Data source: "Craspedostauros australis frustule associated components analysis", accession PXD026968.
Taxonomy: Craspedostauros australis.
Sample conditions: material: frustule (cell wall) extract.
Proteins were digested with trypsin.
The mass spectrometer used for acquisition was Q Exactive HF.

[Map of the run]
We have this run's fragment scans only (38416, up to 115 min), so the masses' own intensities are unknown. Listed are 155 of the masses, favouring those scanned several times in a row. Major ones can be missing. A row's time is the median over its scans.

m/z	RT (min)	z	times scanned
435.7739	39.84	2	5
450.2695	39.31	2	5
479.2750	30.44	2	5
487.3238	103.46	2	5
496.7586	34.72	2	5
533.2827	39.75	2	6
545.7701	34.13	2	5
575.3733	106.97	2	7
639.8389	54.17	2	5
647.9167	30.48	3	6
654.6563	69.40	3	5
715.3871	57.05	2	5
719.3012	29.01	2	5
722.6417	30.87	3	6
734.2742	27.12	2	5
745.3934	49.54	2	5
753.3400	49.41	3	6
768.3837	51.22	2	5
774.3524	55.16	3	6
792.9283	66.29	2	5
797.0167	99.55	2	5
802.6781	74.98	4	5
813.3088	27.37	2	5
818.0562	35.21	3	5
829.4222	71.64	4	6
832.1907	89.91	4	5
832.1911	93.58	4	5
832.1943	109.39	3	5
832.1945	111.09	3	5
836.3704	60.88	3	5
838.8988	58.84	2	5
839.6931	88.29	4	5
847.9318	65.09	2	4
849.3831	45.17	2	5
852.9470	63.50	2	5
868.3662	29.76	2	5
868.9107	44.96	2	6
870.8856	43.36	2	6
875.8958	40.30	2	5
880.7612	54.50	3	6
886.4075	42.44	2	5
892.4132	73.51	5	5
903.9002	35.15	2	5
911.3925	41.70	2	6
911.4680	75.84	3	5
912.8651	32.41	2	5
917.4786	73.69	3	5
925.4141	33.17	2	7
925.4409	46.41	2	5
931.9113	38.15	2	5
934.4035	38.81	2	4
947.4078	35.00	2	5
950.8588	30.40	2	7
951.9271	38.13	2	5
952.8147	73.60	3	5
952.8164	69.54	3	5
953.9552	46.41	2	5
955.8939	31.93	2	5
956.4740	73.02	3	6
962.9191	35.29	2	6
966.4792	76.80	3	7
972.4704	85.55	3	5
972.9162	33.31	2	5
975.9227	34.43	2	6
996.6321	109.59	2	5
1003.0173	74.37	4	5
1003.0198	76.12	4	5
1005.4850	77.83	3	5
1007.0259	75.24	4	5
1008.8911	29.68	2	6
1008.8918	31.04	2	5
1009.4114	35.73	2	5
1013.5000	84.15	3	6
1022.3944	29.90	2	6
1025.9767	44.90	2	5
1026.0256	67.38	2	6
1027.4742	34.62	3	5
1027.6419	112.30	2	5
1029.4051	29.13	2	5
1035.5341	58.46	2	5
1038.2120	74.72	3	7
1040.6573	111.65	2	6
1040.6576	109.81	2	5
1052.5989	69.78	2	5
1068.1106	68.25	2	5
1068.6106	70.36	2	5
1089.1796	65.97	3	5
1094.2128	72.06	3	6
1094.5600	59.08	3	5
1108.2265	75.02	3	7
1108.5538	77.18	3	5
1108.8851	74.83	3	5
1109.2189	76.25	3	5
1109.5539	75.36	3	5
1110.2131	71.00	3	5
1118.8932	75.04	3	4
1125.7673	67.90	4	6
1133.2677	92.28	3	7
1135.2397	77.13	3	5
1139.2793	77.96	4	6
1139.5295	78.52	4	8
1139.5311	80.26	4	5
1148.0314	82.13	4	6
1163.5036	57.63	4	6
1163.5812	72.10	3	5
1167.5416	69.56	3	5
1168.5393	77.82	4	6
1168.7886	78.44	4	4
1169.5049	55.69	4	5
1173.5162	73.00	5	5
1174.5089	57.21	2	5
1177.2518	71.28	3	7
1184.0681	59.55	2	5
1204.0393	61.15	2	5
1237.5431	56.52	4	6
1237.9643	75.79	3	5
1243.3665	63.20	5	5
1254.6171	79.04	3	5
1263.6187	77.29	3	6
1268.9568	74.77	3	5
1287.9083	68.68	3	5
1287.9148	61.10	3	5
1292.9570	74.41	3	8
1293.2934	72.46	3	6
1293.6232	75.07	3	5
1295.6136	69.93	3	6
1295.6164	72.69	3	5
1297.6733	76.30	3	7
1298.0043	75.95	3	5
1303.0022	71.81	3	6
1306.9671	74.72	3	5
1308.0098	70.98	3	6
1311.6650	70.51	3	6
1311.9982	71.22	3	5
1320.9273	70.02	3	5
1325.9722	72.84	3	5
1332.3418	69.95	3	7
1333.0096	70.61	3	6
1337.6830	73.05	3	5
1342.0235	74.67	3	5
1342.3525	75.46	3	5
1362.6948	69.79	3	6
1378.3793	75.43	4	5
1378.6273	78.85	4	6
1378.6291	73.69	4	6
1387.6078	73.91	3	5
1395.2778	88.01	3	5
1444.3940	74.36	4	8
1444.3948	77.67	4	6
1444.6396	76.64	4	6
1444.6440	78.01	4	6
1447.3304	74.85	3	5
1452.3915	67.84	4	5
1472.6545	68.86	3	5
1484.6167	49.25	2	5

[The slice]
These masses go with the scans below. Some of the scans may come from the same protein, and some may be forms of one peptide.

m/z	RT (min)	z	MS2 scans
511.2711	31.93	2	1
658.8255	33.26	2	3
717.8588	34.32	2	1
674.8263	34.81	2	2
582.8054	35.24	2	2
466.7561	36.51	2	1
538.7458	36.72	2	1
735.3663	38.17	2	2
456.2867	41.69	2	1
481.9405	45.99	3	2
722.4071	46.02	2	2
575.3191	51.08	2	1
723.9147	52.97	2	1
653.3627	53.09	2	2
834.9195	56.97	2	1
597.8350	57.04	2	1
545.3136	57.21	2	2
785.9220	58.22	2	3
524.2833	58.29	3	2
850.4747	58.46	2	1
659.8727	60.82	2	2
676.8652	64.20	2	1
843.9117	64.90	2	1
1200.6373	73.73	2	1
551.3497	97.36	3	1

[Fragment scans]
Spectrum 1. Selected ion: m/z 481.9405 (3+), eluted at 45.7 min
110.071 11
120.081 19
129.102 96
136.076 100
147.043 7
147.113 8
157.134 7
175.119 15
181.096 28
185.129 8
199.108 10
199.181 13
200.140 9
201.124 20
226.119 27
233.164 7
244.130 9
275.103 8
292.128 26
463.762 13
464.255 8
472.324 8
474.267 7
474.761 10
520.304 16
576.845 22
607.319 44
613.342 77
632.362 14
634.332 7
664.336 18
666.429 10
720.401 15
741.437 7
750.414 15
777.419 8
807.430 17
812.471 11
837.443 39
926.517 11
Possible identities:
#1 YQLLNAKPQNVR, probability 0.99
Assignments:
136.076 → imm. Y
175.119 → y1+
275.103 → b2-NH3+
292.128 → b2+
463.762 → y8++
520.304 → y9++
576.845 → y10++
613.342 → y5+
632.362 → y11-NH3++
741.437 → y6+
812.471 → y7+
926.517 → y8+

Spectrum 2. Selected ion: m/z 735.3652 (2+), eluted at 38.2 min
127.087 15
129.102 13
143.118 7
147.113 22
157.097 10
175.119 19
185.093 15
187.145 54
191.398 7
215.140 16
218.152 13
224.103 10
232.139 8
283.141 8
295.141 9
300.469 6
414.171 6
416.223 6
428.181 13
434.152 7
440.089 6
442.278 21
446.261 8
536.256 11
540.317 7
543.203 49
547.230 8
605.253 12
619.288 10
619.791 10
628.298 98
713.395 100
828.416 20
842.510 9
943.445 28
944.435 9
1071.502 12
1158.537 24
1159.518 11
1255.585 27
Possible identities:
#1 TLPSQDDPSSPIGR, probability 0.99
Assignments:
157.097 → internal-PS-CO
175.119 → y1+
185.093 → internal-PS
187.145 → a2+
215.140 → b2+
232.139 → y2+
442.278 → y4+
536.256 → y10++
543.203 → internal-PSQDD
619.288 → y12-H2O++
619.791 → y12-NH3++
628.298 → y12++
713.395 → y7+
828.416 → y8+
943.445 → y9+
1071.502 → y10+
1158.537 → y11+
1255.585 → y12+

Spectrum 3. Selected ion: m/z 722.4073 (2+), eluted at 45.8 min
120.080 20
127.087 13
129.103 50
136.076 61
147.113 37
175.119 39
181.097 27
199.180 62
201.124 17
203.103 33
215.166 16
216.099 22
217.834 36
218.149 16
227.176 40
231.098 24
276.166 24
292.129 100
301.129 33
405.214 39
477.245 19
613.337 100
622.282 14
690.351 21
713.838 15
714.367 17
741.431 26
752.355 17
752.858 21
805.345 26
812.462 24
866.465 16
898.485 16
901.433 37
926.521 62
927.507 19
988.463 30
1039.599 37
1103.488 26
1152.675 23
The same neutral mass as scan 1, in a different charge state and at about the same time. Shared peaks include scan 1's b2+, y1+, y5+, y6+, y7+ and y8+.
Possible identities:
#1 YQLLNAKPQNVR, probability 0.99
Assignments:
136.076 → imm. Y
175.119 → y1+
199.180 → internal-LL-CO
227.176 → internal-LL
292.129 → b2+
405.214 → b3+
613.337 → y5+
741.431 → y6+
812.462 → y7+
926.521 → y8+
1039.599 → y9+
1152.675 → y10+

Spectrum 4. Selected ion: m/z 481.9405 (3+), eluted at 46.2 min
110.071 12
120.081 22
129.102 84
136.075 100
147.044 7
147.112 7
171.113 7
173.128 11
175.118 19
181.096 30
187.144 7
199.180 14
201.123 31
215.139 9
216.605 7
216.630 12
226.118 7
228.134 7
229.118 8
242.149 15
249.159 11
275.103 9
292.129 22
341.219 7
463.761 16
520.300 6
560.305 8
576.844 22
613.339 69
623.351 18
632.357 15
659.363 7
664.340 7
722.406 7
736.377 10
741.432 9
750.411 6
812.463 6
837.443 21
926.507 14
Same precursor as scan 1. Shared peaks include scan 1's y1+, y5+, y6+, y7+, y8+, y8++, y9++ and y10++.
Possible identities:
#1 YQLLNAKPQNVR, probability 0.99
Assignments:
136.075 → imm. Y
175.118 → y1+
226.118 → internal-PQ
228.134 → internal-LN
242.149 → internal-QL
275.103 → b2-NH3+
292.129 → b2+
341.219 → internal-LLN
463.761 → y8++
520.300 → y9++
576.844 → y10++
613.339 → y5+
632.357 → y11-NH3++
722.406 → parent++
741.432 → y6+
812.463 → y7+
926.507 → y8+

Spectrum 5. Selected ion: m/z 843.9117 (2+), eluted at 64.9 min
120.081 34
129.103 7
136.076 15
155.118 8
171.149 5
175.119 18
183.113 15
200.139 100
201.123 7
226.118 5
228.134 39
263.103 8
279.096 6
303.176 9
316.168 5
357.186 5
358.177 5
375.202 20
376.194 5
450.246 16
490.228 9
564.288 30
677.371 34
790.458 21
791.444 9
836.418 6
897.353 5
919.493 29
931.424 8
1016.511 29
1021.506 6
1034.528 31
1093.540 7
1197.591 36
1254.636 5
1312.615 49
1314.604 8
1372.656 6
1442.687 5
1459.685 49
Possible identities:
#1 NLFDYDEILNFQR, probability 0.99
Assignments:
120.081 → imm. F
136.076 → imm. Y
175.119 → y1+
200.139 → a2+
228.134 → b2+
263.103 → internal-FD
279.096 → internal-DY
303.176 → y2+
357.186 → b3-H2O+
358.177 → b3-NH3+
375.202 → b3+
450.246 → y3+
490.228 → b4+
564.288 → y4+
677.371 → y5+
790.458 → y6+
897.353 → b7+
919.493 → y7+
1016.511 → y8-H2O+
1034.528 → y8+
1197.591 → y9+
1312.615 → y10+
1459.685 → y11+

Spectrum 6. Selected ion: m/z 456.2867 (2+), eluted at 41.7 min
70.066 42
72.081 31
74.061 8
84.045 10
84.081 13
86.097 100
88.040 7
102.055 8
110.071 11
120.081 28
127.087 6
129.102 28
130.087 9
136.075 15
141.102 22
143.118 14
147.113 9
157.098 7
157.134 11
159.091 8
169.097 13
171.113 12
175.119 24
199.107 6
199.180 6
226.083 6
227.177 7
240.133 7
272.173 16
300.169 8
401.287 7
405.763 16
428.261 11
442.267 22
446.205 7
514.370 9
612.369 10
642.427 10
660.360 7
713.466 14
Possible identities:
#1 TPAQILIR, probability 0.95
Assignments:
70.066 → imm. P
74.061 → a1+
84.045 → imm. Q-NH3
86.097 → imm. L/I
141.102 → internal-PA-CO
169.097 → internal-PA
171.113 → a2+
175.119 → y1+
199.107 → b2+
199.180 → internal-IL-CO
227.177 → internal-IL
401.287 → y3+
405.763 → y7++
514.370 → y4+
642.427 → y5+
713.466 → y6+

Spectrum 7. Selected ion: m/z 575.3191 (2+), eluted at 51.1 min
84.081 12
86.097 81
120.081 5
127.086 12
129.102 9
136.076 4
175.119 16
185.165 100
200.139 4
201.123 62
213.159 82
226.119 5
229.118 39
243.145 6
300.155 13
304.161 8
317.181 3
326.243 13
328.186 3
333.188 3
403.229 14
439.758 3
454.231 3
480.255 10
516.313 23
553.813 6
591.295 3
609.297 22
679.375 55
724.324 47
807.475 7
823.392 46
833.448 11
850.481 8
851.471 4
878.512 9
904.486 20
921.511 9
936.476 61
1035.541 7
Possible identities:
#1 IVIVDEFTGR at M+1, probability 0.99
Assignments:
86.097 → imm. L/I
120.081 → imm. F
175.119 → y1+
185.165 → a2+
213.159 → b2+
326.243 → b3+
328.186 → internal-IVD
333.188 → y3+
480.255 → y4+
609.297 → y5+
724.324 → y6+
823.392 → y7+
936.476 → y8+
1035.541 → y9+

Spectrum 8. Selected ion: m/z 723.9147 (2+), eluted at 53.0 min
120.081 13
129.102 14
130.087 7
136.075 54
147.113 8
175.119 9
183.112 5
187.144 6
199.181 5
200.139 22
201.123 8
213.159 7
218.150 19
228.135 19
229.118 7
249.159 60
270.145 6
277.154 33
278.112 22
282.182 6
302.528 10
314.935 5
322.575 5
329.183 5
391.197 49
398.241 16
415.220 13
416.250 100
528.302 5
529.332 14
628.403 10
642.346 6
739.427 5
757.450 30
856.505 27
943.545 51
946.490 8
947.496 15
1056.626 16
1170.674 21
Possible identities:
#1 IYNLSVEVIPTAK, probability 0.99
Assignments:
129.102 → y1-H2O+
130.087 → y1-NH3+
136.075 → imm. Y
147.113 → y1+
200.139 → y2-H2O+
201.123 → y2-NH3+
213.159 → internal-VI
218.150 → y2+
228.135 → internal-NL
229.118 → internal-VE
249.159 → a2+
270.145 → internal-PTA
277.154 → b2+
278.112 → internal-YN
391.197 → b3+
398.241 → y4-H2O+
415.220 → internal-SVEV
416.250 → y4+
529.332 → y5+
628.403 → y6+
739.427 → y7-H2O+
757.450 → y7+
856.505 → y8+
943.545 → y9+
1056.626 → y10+
1170.674 → y11+

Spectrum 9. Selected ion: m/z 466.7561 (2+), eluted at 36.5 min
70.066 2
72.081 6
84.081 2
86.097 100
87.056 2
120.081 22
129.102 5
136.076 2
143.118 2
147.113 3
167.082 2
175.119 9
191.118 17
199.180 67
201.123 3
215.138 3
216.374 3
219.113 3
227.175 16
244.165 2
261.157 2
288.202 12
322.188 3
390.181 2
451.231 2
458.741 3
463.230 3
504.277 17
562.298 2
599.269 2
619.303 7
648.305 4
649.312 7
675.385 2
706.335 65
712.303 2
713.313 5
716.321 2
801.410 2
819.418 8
Possible identities:
#1 LLSDSEIR, probability 0.95
Assignments:
86.097 → imm. L/I
175.119 → y1+
199.180 → a2+
201.123 → internal-LS
227.175 → b2+
288.202 → y2+
504.277 → y4+
619.303 → y5+
706.335 → y6+
801.410 → y7-H2O+
819.418 → y7+

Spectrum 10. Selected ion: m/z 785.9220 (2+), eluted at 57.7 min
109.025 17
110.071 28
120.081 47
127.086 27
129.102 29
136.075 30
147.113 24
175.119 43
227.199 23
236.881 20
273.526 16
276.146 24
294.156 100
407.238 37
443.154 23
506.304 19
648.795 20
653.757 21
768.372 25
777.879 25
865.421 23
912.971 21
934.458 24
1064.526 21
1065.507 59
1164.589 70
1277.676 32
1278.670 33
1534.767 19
Possible identities:
#1 GVHIVTVNDYLANR, probability 0.90
Assignments:
110.071 → imm. H
129.102 → a2+
136.075 → imm. Y
175.119 → y1+
276.146 → b3-H2O+
294.156 → b3+
407.238 → b4+
506.304 → b5+
865.421 → y7+
1164.589 → y10+
1277.676 → y11+
1278.670 → y11+ isotope

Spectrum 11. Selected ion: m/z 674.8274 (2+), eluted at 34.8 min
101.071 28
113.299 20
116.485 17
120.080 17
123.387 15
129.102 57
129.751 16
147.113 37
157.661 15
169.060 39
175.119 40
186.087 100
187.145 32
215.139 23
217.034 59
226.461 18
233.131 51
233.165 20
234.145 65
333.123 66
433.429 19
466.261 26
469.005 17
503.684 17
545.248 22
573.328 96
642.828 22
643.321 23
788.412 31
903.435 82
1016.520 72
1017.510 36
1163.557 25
Possible identities:
#1 GQM(ox)IDNTPLESK, probability 0.99
Assignments:
101.071 → imm. Q
129.102 → y1-H2O+
147.113 → y1+
169.060 → b2-NH3+
186.087 → b2+
234.145 → y2+
333.123 → b3+
573.328 → y5+
642.828 → parent-CH4SO++
788.412 → y7+
903.435 → y8+
1016.520 → y9+
1163.557 → y10+

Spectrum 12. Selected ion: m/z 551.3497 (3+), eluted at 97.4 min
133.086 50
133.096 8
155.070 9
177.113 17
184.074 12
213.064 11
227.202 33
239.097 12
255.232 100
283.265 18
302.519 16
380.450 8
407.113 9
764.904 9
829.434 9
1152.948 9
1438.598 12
Possible identities: no peptide assigned

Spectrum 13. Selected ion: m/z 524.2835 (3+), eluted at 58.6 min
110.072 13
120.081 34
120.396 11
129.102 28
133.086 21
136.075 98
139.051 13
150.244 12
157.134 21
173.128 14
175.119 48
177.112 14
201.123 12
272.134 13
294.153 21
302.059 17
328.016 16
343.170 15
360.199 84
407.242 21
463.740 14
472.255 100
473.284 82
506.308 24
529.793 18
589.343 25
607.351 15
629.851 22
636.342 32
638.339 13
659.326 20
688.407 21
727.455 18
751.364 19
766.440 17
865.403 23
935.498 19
Same neutral mass as scan 10, at another charge. Recurring here: scan 10's b3+, b4+, b5+, y1+ and y7+.
Possible identities:
#1 GVHIVTVNDYLANR, probability 0.99
Assignments:
110.072 → imm. H
129.102 → a2+
136.075 → imm. Y
173.128 → internal-VT-CO
175.119 → y1+
201.123 → internal-VT
272.134 → y2-NH3+
294.153 → b3+
343.170 → y3-NH3+
360.199 → y3+
407.242 → b4+
472.255 → y12+++
473.284 → y4+
506.308 → b5+
589.343 → b6-H2O+
607.351 → b6+
636.342 → y5+
688.407 → b7-H2O+
751.364 → y6+
865.403 → y7+
935.498 → b9+

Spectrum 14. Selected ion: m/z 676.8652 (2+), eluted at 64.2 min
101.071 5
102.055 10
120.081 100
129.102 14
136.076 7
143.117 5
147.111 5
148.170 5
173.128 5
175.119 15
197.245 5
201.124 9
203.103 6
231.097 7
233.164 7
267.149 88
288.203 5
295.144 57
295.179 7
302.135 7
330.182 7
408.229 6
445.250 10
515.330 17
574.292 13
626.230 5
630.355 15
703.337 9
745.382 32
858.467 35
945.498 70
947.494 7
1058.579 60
Possible identities:
#1 FFLSLDDNLLR, probability 0.99
Assignments:
120.081 → imm. F
173.128 → internal-LS-CO
175.119 → y1+
201.124 → internal-LS
267.149 → a2+
288.203 → y2+
295.144 → b2+
408.229 → b3+
515.330 → y4+
630.355 → y5+
745.382 → y6+
858.467 → y7+
945.498 → y8+
1058.579 → y9+

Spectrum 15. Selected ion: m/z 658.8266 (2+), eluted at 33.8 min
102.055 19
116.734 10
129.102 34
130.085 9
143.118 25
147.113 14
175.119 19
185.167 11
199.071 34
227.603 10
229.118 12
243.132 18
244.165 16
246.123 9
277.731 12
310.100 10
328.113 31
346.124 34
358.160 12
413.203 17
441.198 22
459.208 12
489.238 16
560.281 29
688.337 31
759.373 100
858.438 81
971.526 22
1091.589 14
Possible identities:
#1 ESEIVAQAGQER, probability 0.99
Assignments:
102.055 → a1+
175.119 → y1+
199.071 → b2-H2O+
243.132 → internal-EI
328.113 → b3-H2O+
346.124 → b3+
441.198 → b4-H2O+
459.208 → b4+
489.238 → y4+
560.281 → y5+
688.337 → y6+
759.373 → y7+
858.438 → y8+
971.526 → y9+

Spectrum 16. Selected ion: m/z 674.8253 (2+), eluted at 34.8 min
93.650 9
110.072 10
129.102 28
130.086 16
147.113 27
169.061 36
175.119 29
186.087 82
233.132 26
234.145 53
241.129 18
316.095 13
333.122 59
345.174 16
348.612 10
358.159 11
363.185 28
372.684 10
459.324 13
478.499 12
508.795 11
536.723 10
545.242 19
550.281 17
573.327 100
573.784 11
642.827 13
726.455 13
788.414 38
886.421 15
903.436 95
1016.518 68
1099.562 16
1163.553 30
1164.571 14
The same precursor as scan 11 and at about the same time. Shared peaks include scan 11's b3+, y1+, y2+, y5+, y7+, y8+, y9+ and y10+.
Possible identities:
#1 GQM(ox)IDNTPLESK, probability 0.99
Assignments:
129.102 → y1-H2O+
130.086 → y1-NH3+
147.113 → y1+
169.061 → b2-NH3+
186.087 → b2+
234.145 → y2+
316.095 → b3-NH3+
333.122 → b3+
345.174 → y3-H2O+
363.185 → y3+
573.327 → y5+
642.827 → parent-CH4SO++
788.414 → y7+
886.421 → y8-NH3+
903.436 → y8+
1016.518 → y9+
1099.562 → y10-CH4SO+
1163.553 → y10+

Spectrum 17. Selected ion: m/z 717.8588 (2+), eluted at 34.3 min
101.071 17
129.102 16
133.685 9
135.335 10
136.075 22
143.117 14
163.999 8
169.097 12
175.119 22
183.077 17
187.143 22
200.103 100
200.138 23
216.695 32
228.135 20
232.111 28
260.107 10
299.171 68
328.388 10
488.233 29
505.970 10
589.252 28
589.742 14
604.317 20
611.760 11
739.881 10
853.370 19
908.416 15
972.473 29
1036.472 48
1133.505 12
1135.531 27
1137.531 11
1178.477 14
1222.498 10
Possible identities:
#1 AQVVGAETVM(ox)EQR at M+1, probability 0.90
Assignments:
101.071 → imm. Q
175.119 → y1+
183.077 → b2-NH3+
200.103 → b2+
228.135 → internal-VGA
299.171 → b3+
908.416 → y7+
972.473 → y9-CH4SO+
1036.472 → y9+
1135.531 → y10+

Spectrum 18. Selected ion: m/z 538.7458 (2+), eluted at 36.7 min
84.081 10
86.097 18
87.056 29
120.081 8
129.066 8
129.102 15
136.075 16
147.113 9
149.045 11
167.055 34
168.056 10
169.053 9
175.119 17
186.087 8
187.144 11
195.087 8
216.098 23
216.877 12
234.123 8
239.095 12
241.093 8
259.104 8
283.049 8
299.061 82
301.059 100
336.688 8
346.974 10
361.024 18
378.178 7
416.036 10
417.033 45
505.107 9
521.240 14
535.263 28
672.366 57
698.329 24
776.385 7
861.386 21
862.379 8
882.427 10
Possible identities:
#1 TNYYC(cam)SIR, probability 0.75
Assignments:
86.097 → imm. L/I
87.056 → imm. N
136.075 → imm. Y
175.119 → y1+
216.098 → b2+
535.263 → y4+
698.329 → y5+
861.386 → y6+

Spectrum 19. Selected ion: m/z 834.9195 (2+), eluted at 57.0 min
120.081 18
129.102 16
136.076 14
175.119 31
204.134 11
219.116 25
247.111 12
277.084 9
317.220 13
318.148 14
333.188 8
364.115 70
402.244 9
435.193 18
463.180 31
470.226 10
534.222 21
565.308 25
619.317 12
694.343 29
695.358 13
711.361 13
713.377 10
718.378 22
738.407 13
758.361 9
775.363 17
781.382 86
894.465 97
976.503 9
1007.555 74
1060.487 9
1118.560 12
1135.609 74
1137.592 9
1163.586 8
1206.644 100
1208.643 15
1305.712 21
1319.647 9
Possible identities:
#1 SEM(ox)VAQLLSEYNLR, probability 0.99
Assignments:
136.076 → imm. Y
175.119 → y1+
219.116 → internal-M(ox)V-CO
247.111 → internal-M(ox)V
277.084 → internal-EM(ox)
318.148 → internal-M(ox)VA
364.115 → b3+
402.244 → y3+
435.193 → a4+
463.180 → b4+
470.226 → b5-CH4SO+
534.222 → b5+
565.308 → y4+
694.343 → y5+
711.361 → b7-CH4SO+
775.363 → b7+
781.382 → y6+
894.465 → y7+
1007.555 → y8+
1135.609 → y9+
1206.644 → y10+
1305.712 → y11+

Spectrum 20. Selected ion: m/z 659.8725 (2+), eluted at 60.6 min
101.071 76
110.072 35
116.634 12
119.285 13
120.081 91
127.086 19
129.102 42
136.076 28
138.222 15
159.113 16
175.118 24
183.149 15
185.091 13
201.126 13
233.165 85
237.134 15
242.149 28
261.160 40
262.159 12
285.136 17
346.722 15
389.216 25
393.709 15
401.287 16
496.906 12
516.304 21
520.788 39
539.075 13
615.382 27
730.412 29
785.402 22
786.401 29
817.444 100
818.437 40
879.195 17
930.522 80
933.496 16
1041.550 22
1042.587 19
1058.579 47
Possible identities:
#1 FLQLSDVDILR, probability 0.99
Assignments:
101.071 → imm. Q
120.081 → imm. F
175.118 → y1+
233.165 → a2+
242.149 → internal-LQ
261.160 → b2+
389.216 → b3+
401.287 → y3+
516.304 → y4+
520.788 → y9-H2O++
615.382 → y5+
730.412 → y6+
786.401 → b7-NH3+
817.444 → y7+
930.522 → y8+
1041.550 → y9-NH3+
1058.579 → y9+

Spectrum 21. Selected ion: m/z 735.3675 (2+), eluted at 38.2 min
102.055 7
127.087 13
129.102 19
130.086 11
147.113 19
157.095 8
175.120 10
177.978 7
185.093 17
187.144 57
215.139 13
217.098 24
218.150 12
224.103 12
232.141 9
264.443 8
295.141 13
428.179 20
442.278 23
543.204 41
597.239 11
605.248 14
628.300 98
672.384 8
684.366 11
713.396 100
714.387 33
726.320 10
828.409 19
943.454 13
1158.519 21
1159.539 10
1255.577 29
The same precursor as scan 2 and at about the same time. Shared peaks include scan 2's y2+, y4+, y7+, y8+, y9+, y11+, y12+ and y12++.
Possible identities:
#1 TLPSQDDPSSPIGR, probability 0.99
Assignments:
175.120 → y1+
185.093 → internal-PS
187.144 → a2+
215.139 → b2+
232.141 → y2+
428.179 → internal-PSQD
442.278 → y4+
543.204 → internal-PSQDD
628.300 → y12++
713.396 → y7+
828.409 → y8+
943.454 → y9+
1158.519 → y11+
1255.577 → y12+

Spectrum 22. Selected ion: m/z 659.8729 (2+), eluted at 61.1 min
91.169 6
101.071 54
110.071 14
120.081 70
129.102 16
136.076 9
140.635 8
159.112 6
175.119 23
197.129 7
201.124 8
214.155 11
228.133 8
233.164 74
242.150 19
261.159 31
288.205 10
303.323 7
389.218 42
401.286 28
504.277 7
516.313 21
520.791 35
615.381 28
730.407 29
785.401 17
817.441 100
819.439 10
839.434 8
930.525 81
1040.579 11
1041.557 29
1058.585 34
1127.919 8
The same precursor as scan 20. Recurring here: that scan's y1+, y3+, y4+, y5+, y6+, y7+, y8+ and y9+.
Possible identities:
#1 FLQLSDVDILR, probability 0.99
Assignments:
101.071 → imm. Q
120.081 → imm. F
175.119 → y1+
201.124 → internal-LS
214.155 → internal-LQ-CO
233.164 → a2+
242.150 → internal-LQ
261.159 → b2+
288.205 → y2+
389.218 → b3+
401.286 → y3+
516.313 → y4+
520.791 → y9-H2O++
615.381 → y5+
730.407 → y6+
817.441 → y7+
930.525 → y8+
1040.579 → y9-H2O+
1041.557 → y9-NH3+
1058.585 → y9+

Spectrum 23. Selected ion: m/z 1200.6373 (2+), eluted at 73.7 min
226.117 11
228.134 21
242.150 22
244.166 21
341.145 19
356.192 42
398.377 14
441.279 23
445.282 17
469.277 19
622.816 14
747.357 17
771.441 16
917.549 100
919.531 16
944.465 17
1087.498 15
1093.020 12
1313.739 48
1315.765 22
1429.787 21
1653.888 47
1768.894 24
Possible identities:
#1 IQNLYDPQDPWIPYIVNAIK, probability 0.90
Assignments:
226.117 → internal-PQ
228.134 → internal-NL
242.150 → b2+
341.145 → internal-DPQ
356.192 → b3+
441.279 → a4+
445.282 → y4+
469.277 → b4+
747.357 → b6+
917.549 → y8+
1087.498 → b9+
1313.739 → y11+
1653.888 → y14+
1768.894 → y15+

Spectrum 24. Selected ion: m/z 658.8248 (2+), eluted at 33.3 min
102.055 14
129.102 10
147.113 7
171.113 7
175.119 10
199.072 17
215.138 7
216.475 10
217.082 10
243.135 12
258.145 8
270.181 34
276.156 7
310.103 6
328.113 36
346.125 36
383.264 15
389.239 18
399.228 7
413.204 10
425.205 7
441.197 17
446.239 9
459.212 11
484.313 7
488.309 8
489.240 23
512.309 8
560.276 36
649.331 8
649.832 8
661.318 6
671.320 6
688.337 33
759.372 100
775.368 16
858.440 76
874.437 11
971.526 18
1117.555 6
The same precursor as scan 15. Shared peaks include scan 15's b4+, y1+, y4+, y5+, y6+, y7+, y8+ and y9+.
Possible identities:
#1 ESEIVAQAGQER, probability 0.99
Assignments:
102.055 → a1+
171.113 → internal-VA
175.119 → y1+
199.072 → b2-H2O+
215.138 → internal-EI-CO
217.082 → b2+
243.135 → internal-EI
328.113 → b3-H2O+
346.125 → b3+
441.197 → b4-H2O+
459.212 → b4+
489.240 → y4+
560.276 → y5+
671.320 → y6-NH3+
688.337 → y6+
759.372 → y7+
858.440 → y8+
971.526 → y9+

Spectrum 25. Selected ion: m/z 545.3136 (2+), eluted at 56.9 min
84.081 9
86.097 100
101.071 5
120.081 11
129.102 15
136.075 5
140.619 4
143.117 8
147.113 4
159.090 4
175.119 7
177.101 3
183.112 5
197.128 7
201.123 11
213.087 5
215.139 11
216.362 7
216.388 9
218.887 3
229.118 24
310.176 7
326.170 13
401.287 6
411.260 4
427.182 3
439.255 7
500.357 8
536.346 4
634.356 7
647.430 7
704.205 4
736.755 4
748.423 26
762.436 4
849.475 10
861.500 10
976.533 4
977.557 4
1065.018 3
Possible identities:
#1 IDLPDLIYK, probability 0.95
Assignments:
84.081 → imm. K-NH3
86.097 → imm. L/I
129.102 → y1-H2O+
136.075 → imm. Y
147.113 → y1+
201.123 → a2+
213.087 → internal-PD
229.118 → b2+
310.176 → y2+
326.170 → internal-DLP
411.260 → a4+
439.255 → b4+
536.346 → y4+
748.423 → y6+
762.436 → b7-H2O+
861.500 → y7+
976.533 → y8+

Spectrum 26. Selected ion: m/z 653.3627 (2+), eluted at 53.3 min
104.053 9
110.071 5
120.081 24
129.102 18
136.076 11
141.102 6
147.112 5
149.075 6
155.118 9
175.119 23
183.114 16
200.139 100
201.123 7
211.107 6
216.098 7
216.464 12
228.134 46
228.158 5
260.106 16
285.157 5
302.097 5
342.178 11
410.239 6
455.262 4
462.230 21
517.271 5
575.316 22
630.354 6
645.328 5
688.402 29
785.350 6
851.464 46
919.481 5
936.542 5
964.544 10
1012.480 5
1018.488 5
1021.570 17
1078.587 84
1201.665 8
Possible identities:
#1 NLGGLYIIGTER, probability 0.99
Assignments:
136.076 → imm. Y
175.119 → y1+
200.139 → a2+
211.107 → b2-NH3+
228.134 → b2+
285.157 → b3+
342.178 → b4+
455.262 → b5+
462.230 → y4+
575.316 → y5+
688.402 → y6+
851.464 → y7+
964.544 → y8+
1021.570 → y9+
1078.587 → y10+

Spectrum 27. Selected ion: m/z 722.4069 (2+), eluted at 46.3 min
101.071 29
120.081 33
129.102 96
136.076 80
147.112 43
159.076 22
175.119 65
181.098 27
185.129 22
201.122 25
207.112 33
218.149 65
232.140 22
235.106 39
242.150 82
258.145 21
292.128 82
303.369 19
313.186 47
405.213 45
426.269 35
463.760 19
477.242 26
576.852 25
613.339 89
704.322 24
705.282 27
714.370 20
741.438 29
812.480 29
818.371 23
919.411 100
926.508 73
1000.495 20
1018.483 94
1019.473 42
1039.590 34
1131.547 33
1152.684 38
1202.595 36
Same neutral mass as scan 1, in a different charge state. Shared peaks include that scan's b2+, y1+, y5+, y6+, y7+, y8+, y8++ and y10++.
Possible identities:
#1 YQLLNAKPQNVR, probability 0.99
Assignments:
101.071 → imm. Q
136.076 → imm. Y
175.119 → y1+
292.128 → b2+
405.213 → b3+
463.760 → y8++
576.852 → y10++
613.339 → y5+
741.438 → y6+
812.480 → y7+
926.508 → y8+
1039.590 → y9+
1152.684 → y10+

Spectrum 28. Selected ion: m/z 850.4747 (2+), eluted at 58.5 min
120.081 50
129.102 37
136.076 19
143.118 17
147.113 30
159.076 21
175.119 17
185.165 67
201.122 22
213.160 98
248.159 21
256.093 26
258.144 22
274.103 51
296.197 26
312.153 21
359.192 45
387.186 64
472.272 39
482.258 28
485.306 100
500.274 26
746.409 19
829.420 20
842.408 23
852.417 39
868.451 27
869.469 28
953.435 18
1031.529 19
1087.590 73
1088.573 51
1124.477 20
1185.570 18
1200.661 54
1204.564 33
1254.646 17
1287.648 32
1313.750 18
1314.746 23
Possible identities:
#1 GTDIILGGNINFPIQK, probability 0.99
Assignments:
120.081 → imm. F
129.102 → y1-H2O+
147.113 → y1+
159.076 → b2+
256.093 → b3-H2O+
258.144 → y2-NH3+
274.103 → b3+
359.192 → a4+
387.186 → b4+
472.272 → a5+
482.258 → b5-H2O+
485.306 → y4+
500.274 → b5+
746.409 → y6+
1087.590 → y10+
1200.661 → y11+
1313.750 → y12+
1314.746 → y12+ isotope

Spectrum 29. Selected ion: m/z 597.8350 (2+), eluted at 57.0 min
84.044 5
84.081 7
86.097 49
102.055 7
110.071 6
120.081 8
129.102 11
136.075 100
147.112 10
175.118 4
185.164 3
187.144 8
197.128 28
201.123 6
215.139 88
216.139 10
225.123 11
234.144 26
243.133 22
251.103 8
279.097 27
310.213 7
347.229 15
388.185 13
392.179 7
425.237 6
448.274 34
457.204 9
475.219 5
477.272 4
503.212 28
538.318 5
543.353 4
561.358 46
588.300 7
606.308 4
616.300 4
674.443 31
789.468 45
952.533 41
Possible identities:
#1 ELYDILTLSK, probability 0.99
Assignments:
84.044 → imm. E-H2O
84.081 → imm. K-NH3
86.097 → imm. L/I
102.055 → a1+
129.102 → y1-H2O+
136.075 → imm. Y
147.112 → y1+
201.123 → internal-LS
215.139 → a2+
216.139 → a2+ isotope
225.123 → b2-H2O+
234.144 → y2+
243.133 → b2+
251.103 → internal-YD-CO
279.097 → internal-YD
347.229 → y3+
388.185 → b3-H2O+
392.179 → internal-LYD
448.274 → y4+
503.212 → b4-H2O+
543.353 → y5-H2O+
561.358 → y5+
616.300 → b5-H2O+
674.443 → y6+
789.468 → y7+
952.533 → y8+

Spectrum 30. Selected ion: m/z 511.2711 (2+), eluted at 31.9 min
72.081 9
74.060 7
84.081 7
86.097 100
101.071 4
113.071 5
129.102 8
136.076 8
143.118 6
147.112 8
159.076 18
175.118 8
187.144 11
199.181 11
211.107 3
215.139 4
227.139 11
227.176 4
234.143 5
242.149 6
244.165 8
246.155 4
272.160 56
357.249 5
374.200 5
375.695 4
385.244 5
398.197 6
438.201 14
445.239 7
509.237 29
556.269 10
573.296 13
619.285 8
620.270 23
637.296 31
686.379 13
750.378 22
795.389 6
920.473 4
Possible identities:
#1 TGLIQAGM(ox)SK, probability 0.99
Assignments:
74.060 → a1+
84.081 → imm. K-NH3
86.097 → imm. L/I
101.071 → imm. Q
129.102 → y1-H2O+
147.112 → y1+
159.076 → b2+
199.181 → internal-LI-CO
227.176 → internal-LI
234.143 → y2+
242.149 → internal-IQ
244.165 → a3+
272.160 → b3+
357.249 → a4+
374.200 → y4-CH4SO+
375.695 → y7++
385.244 → b4+
438.201 → y4+
445.239 → y5-CH4SO+
509.237 → y5+
573.296 → y6-CH4SO+
619.285 → y6-H2O+
620.270 → y6-NH3+
637.296 → y6+
686.379 → y7-CH4SO+
750.378 → y7+

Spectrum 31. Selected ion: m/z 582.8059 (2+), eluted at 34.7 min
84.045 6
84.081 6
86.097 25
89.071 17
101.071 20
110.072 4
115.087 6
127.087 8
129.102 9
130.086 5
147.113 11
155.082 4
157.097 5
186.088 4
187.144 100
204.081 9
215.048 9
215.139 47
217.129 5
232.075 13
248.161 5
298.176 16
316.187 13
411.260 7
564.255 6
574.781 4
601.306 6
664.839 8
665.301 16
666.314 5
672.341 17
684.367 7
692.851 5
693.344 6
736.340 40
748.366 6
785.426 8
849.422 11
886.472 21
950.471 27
Possible identities:
#1 TITIATNM(ox)AGR, probability 0.99
Assignments:
86.097 → imm. L/I
187.144 → a2+
215.139 → b2+
298.176 → b3-H2O+
316.187 → b3+
411.260 → b4-H2O+
564.255 → y5+
601.306 → y6-CH4SO+
665.301 → y6+
672.341 → y7-CH4SO+
736.340 → y7+
785.426 → y8-CH4SO+
849.422 → y8+
886.472 → y9-CH4SO+
950.471 → y9+

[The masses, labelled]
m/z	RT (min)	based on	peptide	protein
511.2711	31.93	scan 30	TGLIQAGM(ox)SK	Protein translocase subunit SecA (A0A7R9ZPN4)
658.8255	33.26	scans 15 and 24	ESEIVAQAGQER	Protein translocase subunit SecA (A0A7R9ZPN4)
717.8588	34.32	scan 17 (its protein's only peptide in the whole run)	AQVVGAETVM(ox)EQR at M+1	C2 domain-containing protein (A0A7R9WLS7) (rests on one peptide)
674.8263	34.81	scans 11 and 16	GQM(ox)IDNTPLESK	Protein translocase subunit SecA (A0A7R9ZPN4)
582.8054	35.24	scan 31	TITIATNM(ox)AGR	Protein translocase subunit SecA (A0A7R9ZPN4)
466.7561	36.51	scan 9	LLSDSEIR	Protein translocase subunit SecA (A0A7R9ZPN4)
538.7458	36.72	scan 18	TNYYC(cam)SIR (uncertain)	Protein translocase subunit SecA (A0A7R9ZPN4), if the peptide is right
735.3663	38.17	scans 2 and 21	TLPSQDDPSSPIGR	NADP-dependent oxidoreductase domain-containing protein (A0A6T6I7A8)
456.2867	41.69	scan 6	TPAQILIR	NADP-dependent oxidoreductase domain-containing protein (A0A6T6I7A8)
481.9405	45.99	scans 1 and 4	YQLLNAKPQNVR	Protein translocase subunit SecA (A0A7R9ZPN4)
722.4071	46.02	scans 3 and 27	YQLLNAKPQNVR	Protein translocase subunit SecA (A0A7R9ZPN4)
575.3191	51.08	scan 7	IVIVDEFTGR at M+1	Protein translocase subunit SecA (A0A7R9ZPN4)
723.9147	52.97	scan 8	IYNLSVEVIPTAK	Protein translocase subunit SecA (A0A7R9ZPN4)
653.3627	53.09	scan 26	NLGGLYIIGTER	Protein translocase subunit SecA (A0A7R9ZPN4)
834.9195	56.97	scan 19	SEM(ox)VAQLLSEYNLR	Protein translocase subunit SecA (A0A7R9ZPN4)
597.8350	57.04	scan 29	ELYDILTLSK	Protein translocase subunit SecA (A0A7R9ZPN4)
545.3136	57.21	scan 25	IDLPDLIYK	Protein translocase subunit SecA (A0A7R9ZPN4)
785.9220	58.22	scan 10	GVHIVTVNDYLANR	Protein translocase subunit SecA (A0A7R9ZPN4)
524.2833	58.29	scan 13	GVHIVTVNDYLANR	Protein translocase subunit SecA (A0A7R9ZPN4)
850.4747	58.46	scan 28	GTDIILGGNINFPIQK	Protein translocase subunit SecA (A0A7R9ZPN4)
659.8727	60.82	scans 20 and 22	FLQLSDVDILR	Protein translocase subunit SecA (A0A7R9ZPN4)
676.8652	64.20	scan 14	FFLSLDDNLLR	Protein translocase subunit SecA (A0A7R9ZPN4)
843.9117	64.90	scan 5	NLFDYDEILNFQR	Protein translocase subunit SecA (A0A7R9ZPN4)
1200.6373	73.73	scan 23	IQNLYDPQDPWIPYIVNAIK	Protein translocase subunit SecA (A0A7R9ZPN4)
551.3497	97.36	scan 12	unknown	-

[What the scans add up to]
- Scans 1, 3, 4, 5, 7, 8, 9, 10, 11, 13, 14, 15, 16, 19, 20, 22, 23, 24, 25, 26, 27, 28, 29, 30 and 31: 18 peptides of Protein translocase subunit SecA (CAUS1442_LOCUS10256, A0A7R9ZPN4). These scans cover residues 31-38, 119-132, 148-157, 271-290, 308-317, 379-391, 396-404, 437-462, 464-512, 551-561, 604-615, 640-650, 663-674 and 697-709 of its 885 residues. Scan 18 may belong here too.
- Scans 2, 6 and 21: 2 peptides of NADP-dependent oxidoreductase domain-containing protein (CAUS1442_LOCUS14961, A0A6T6I7A8). These scans cover residues 164-177 and 584-591 of its 657 residues.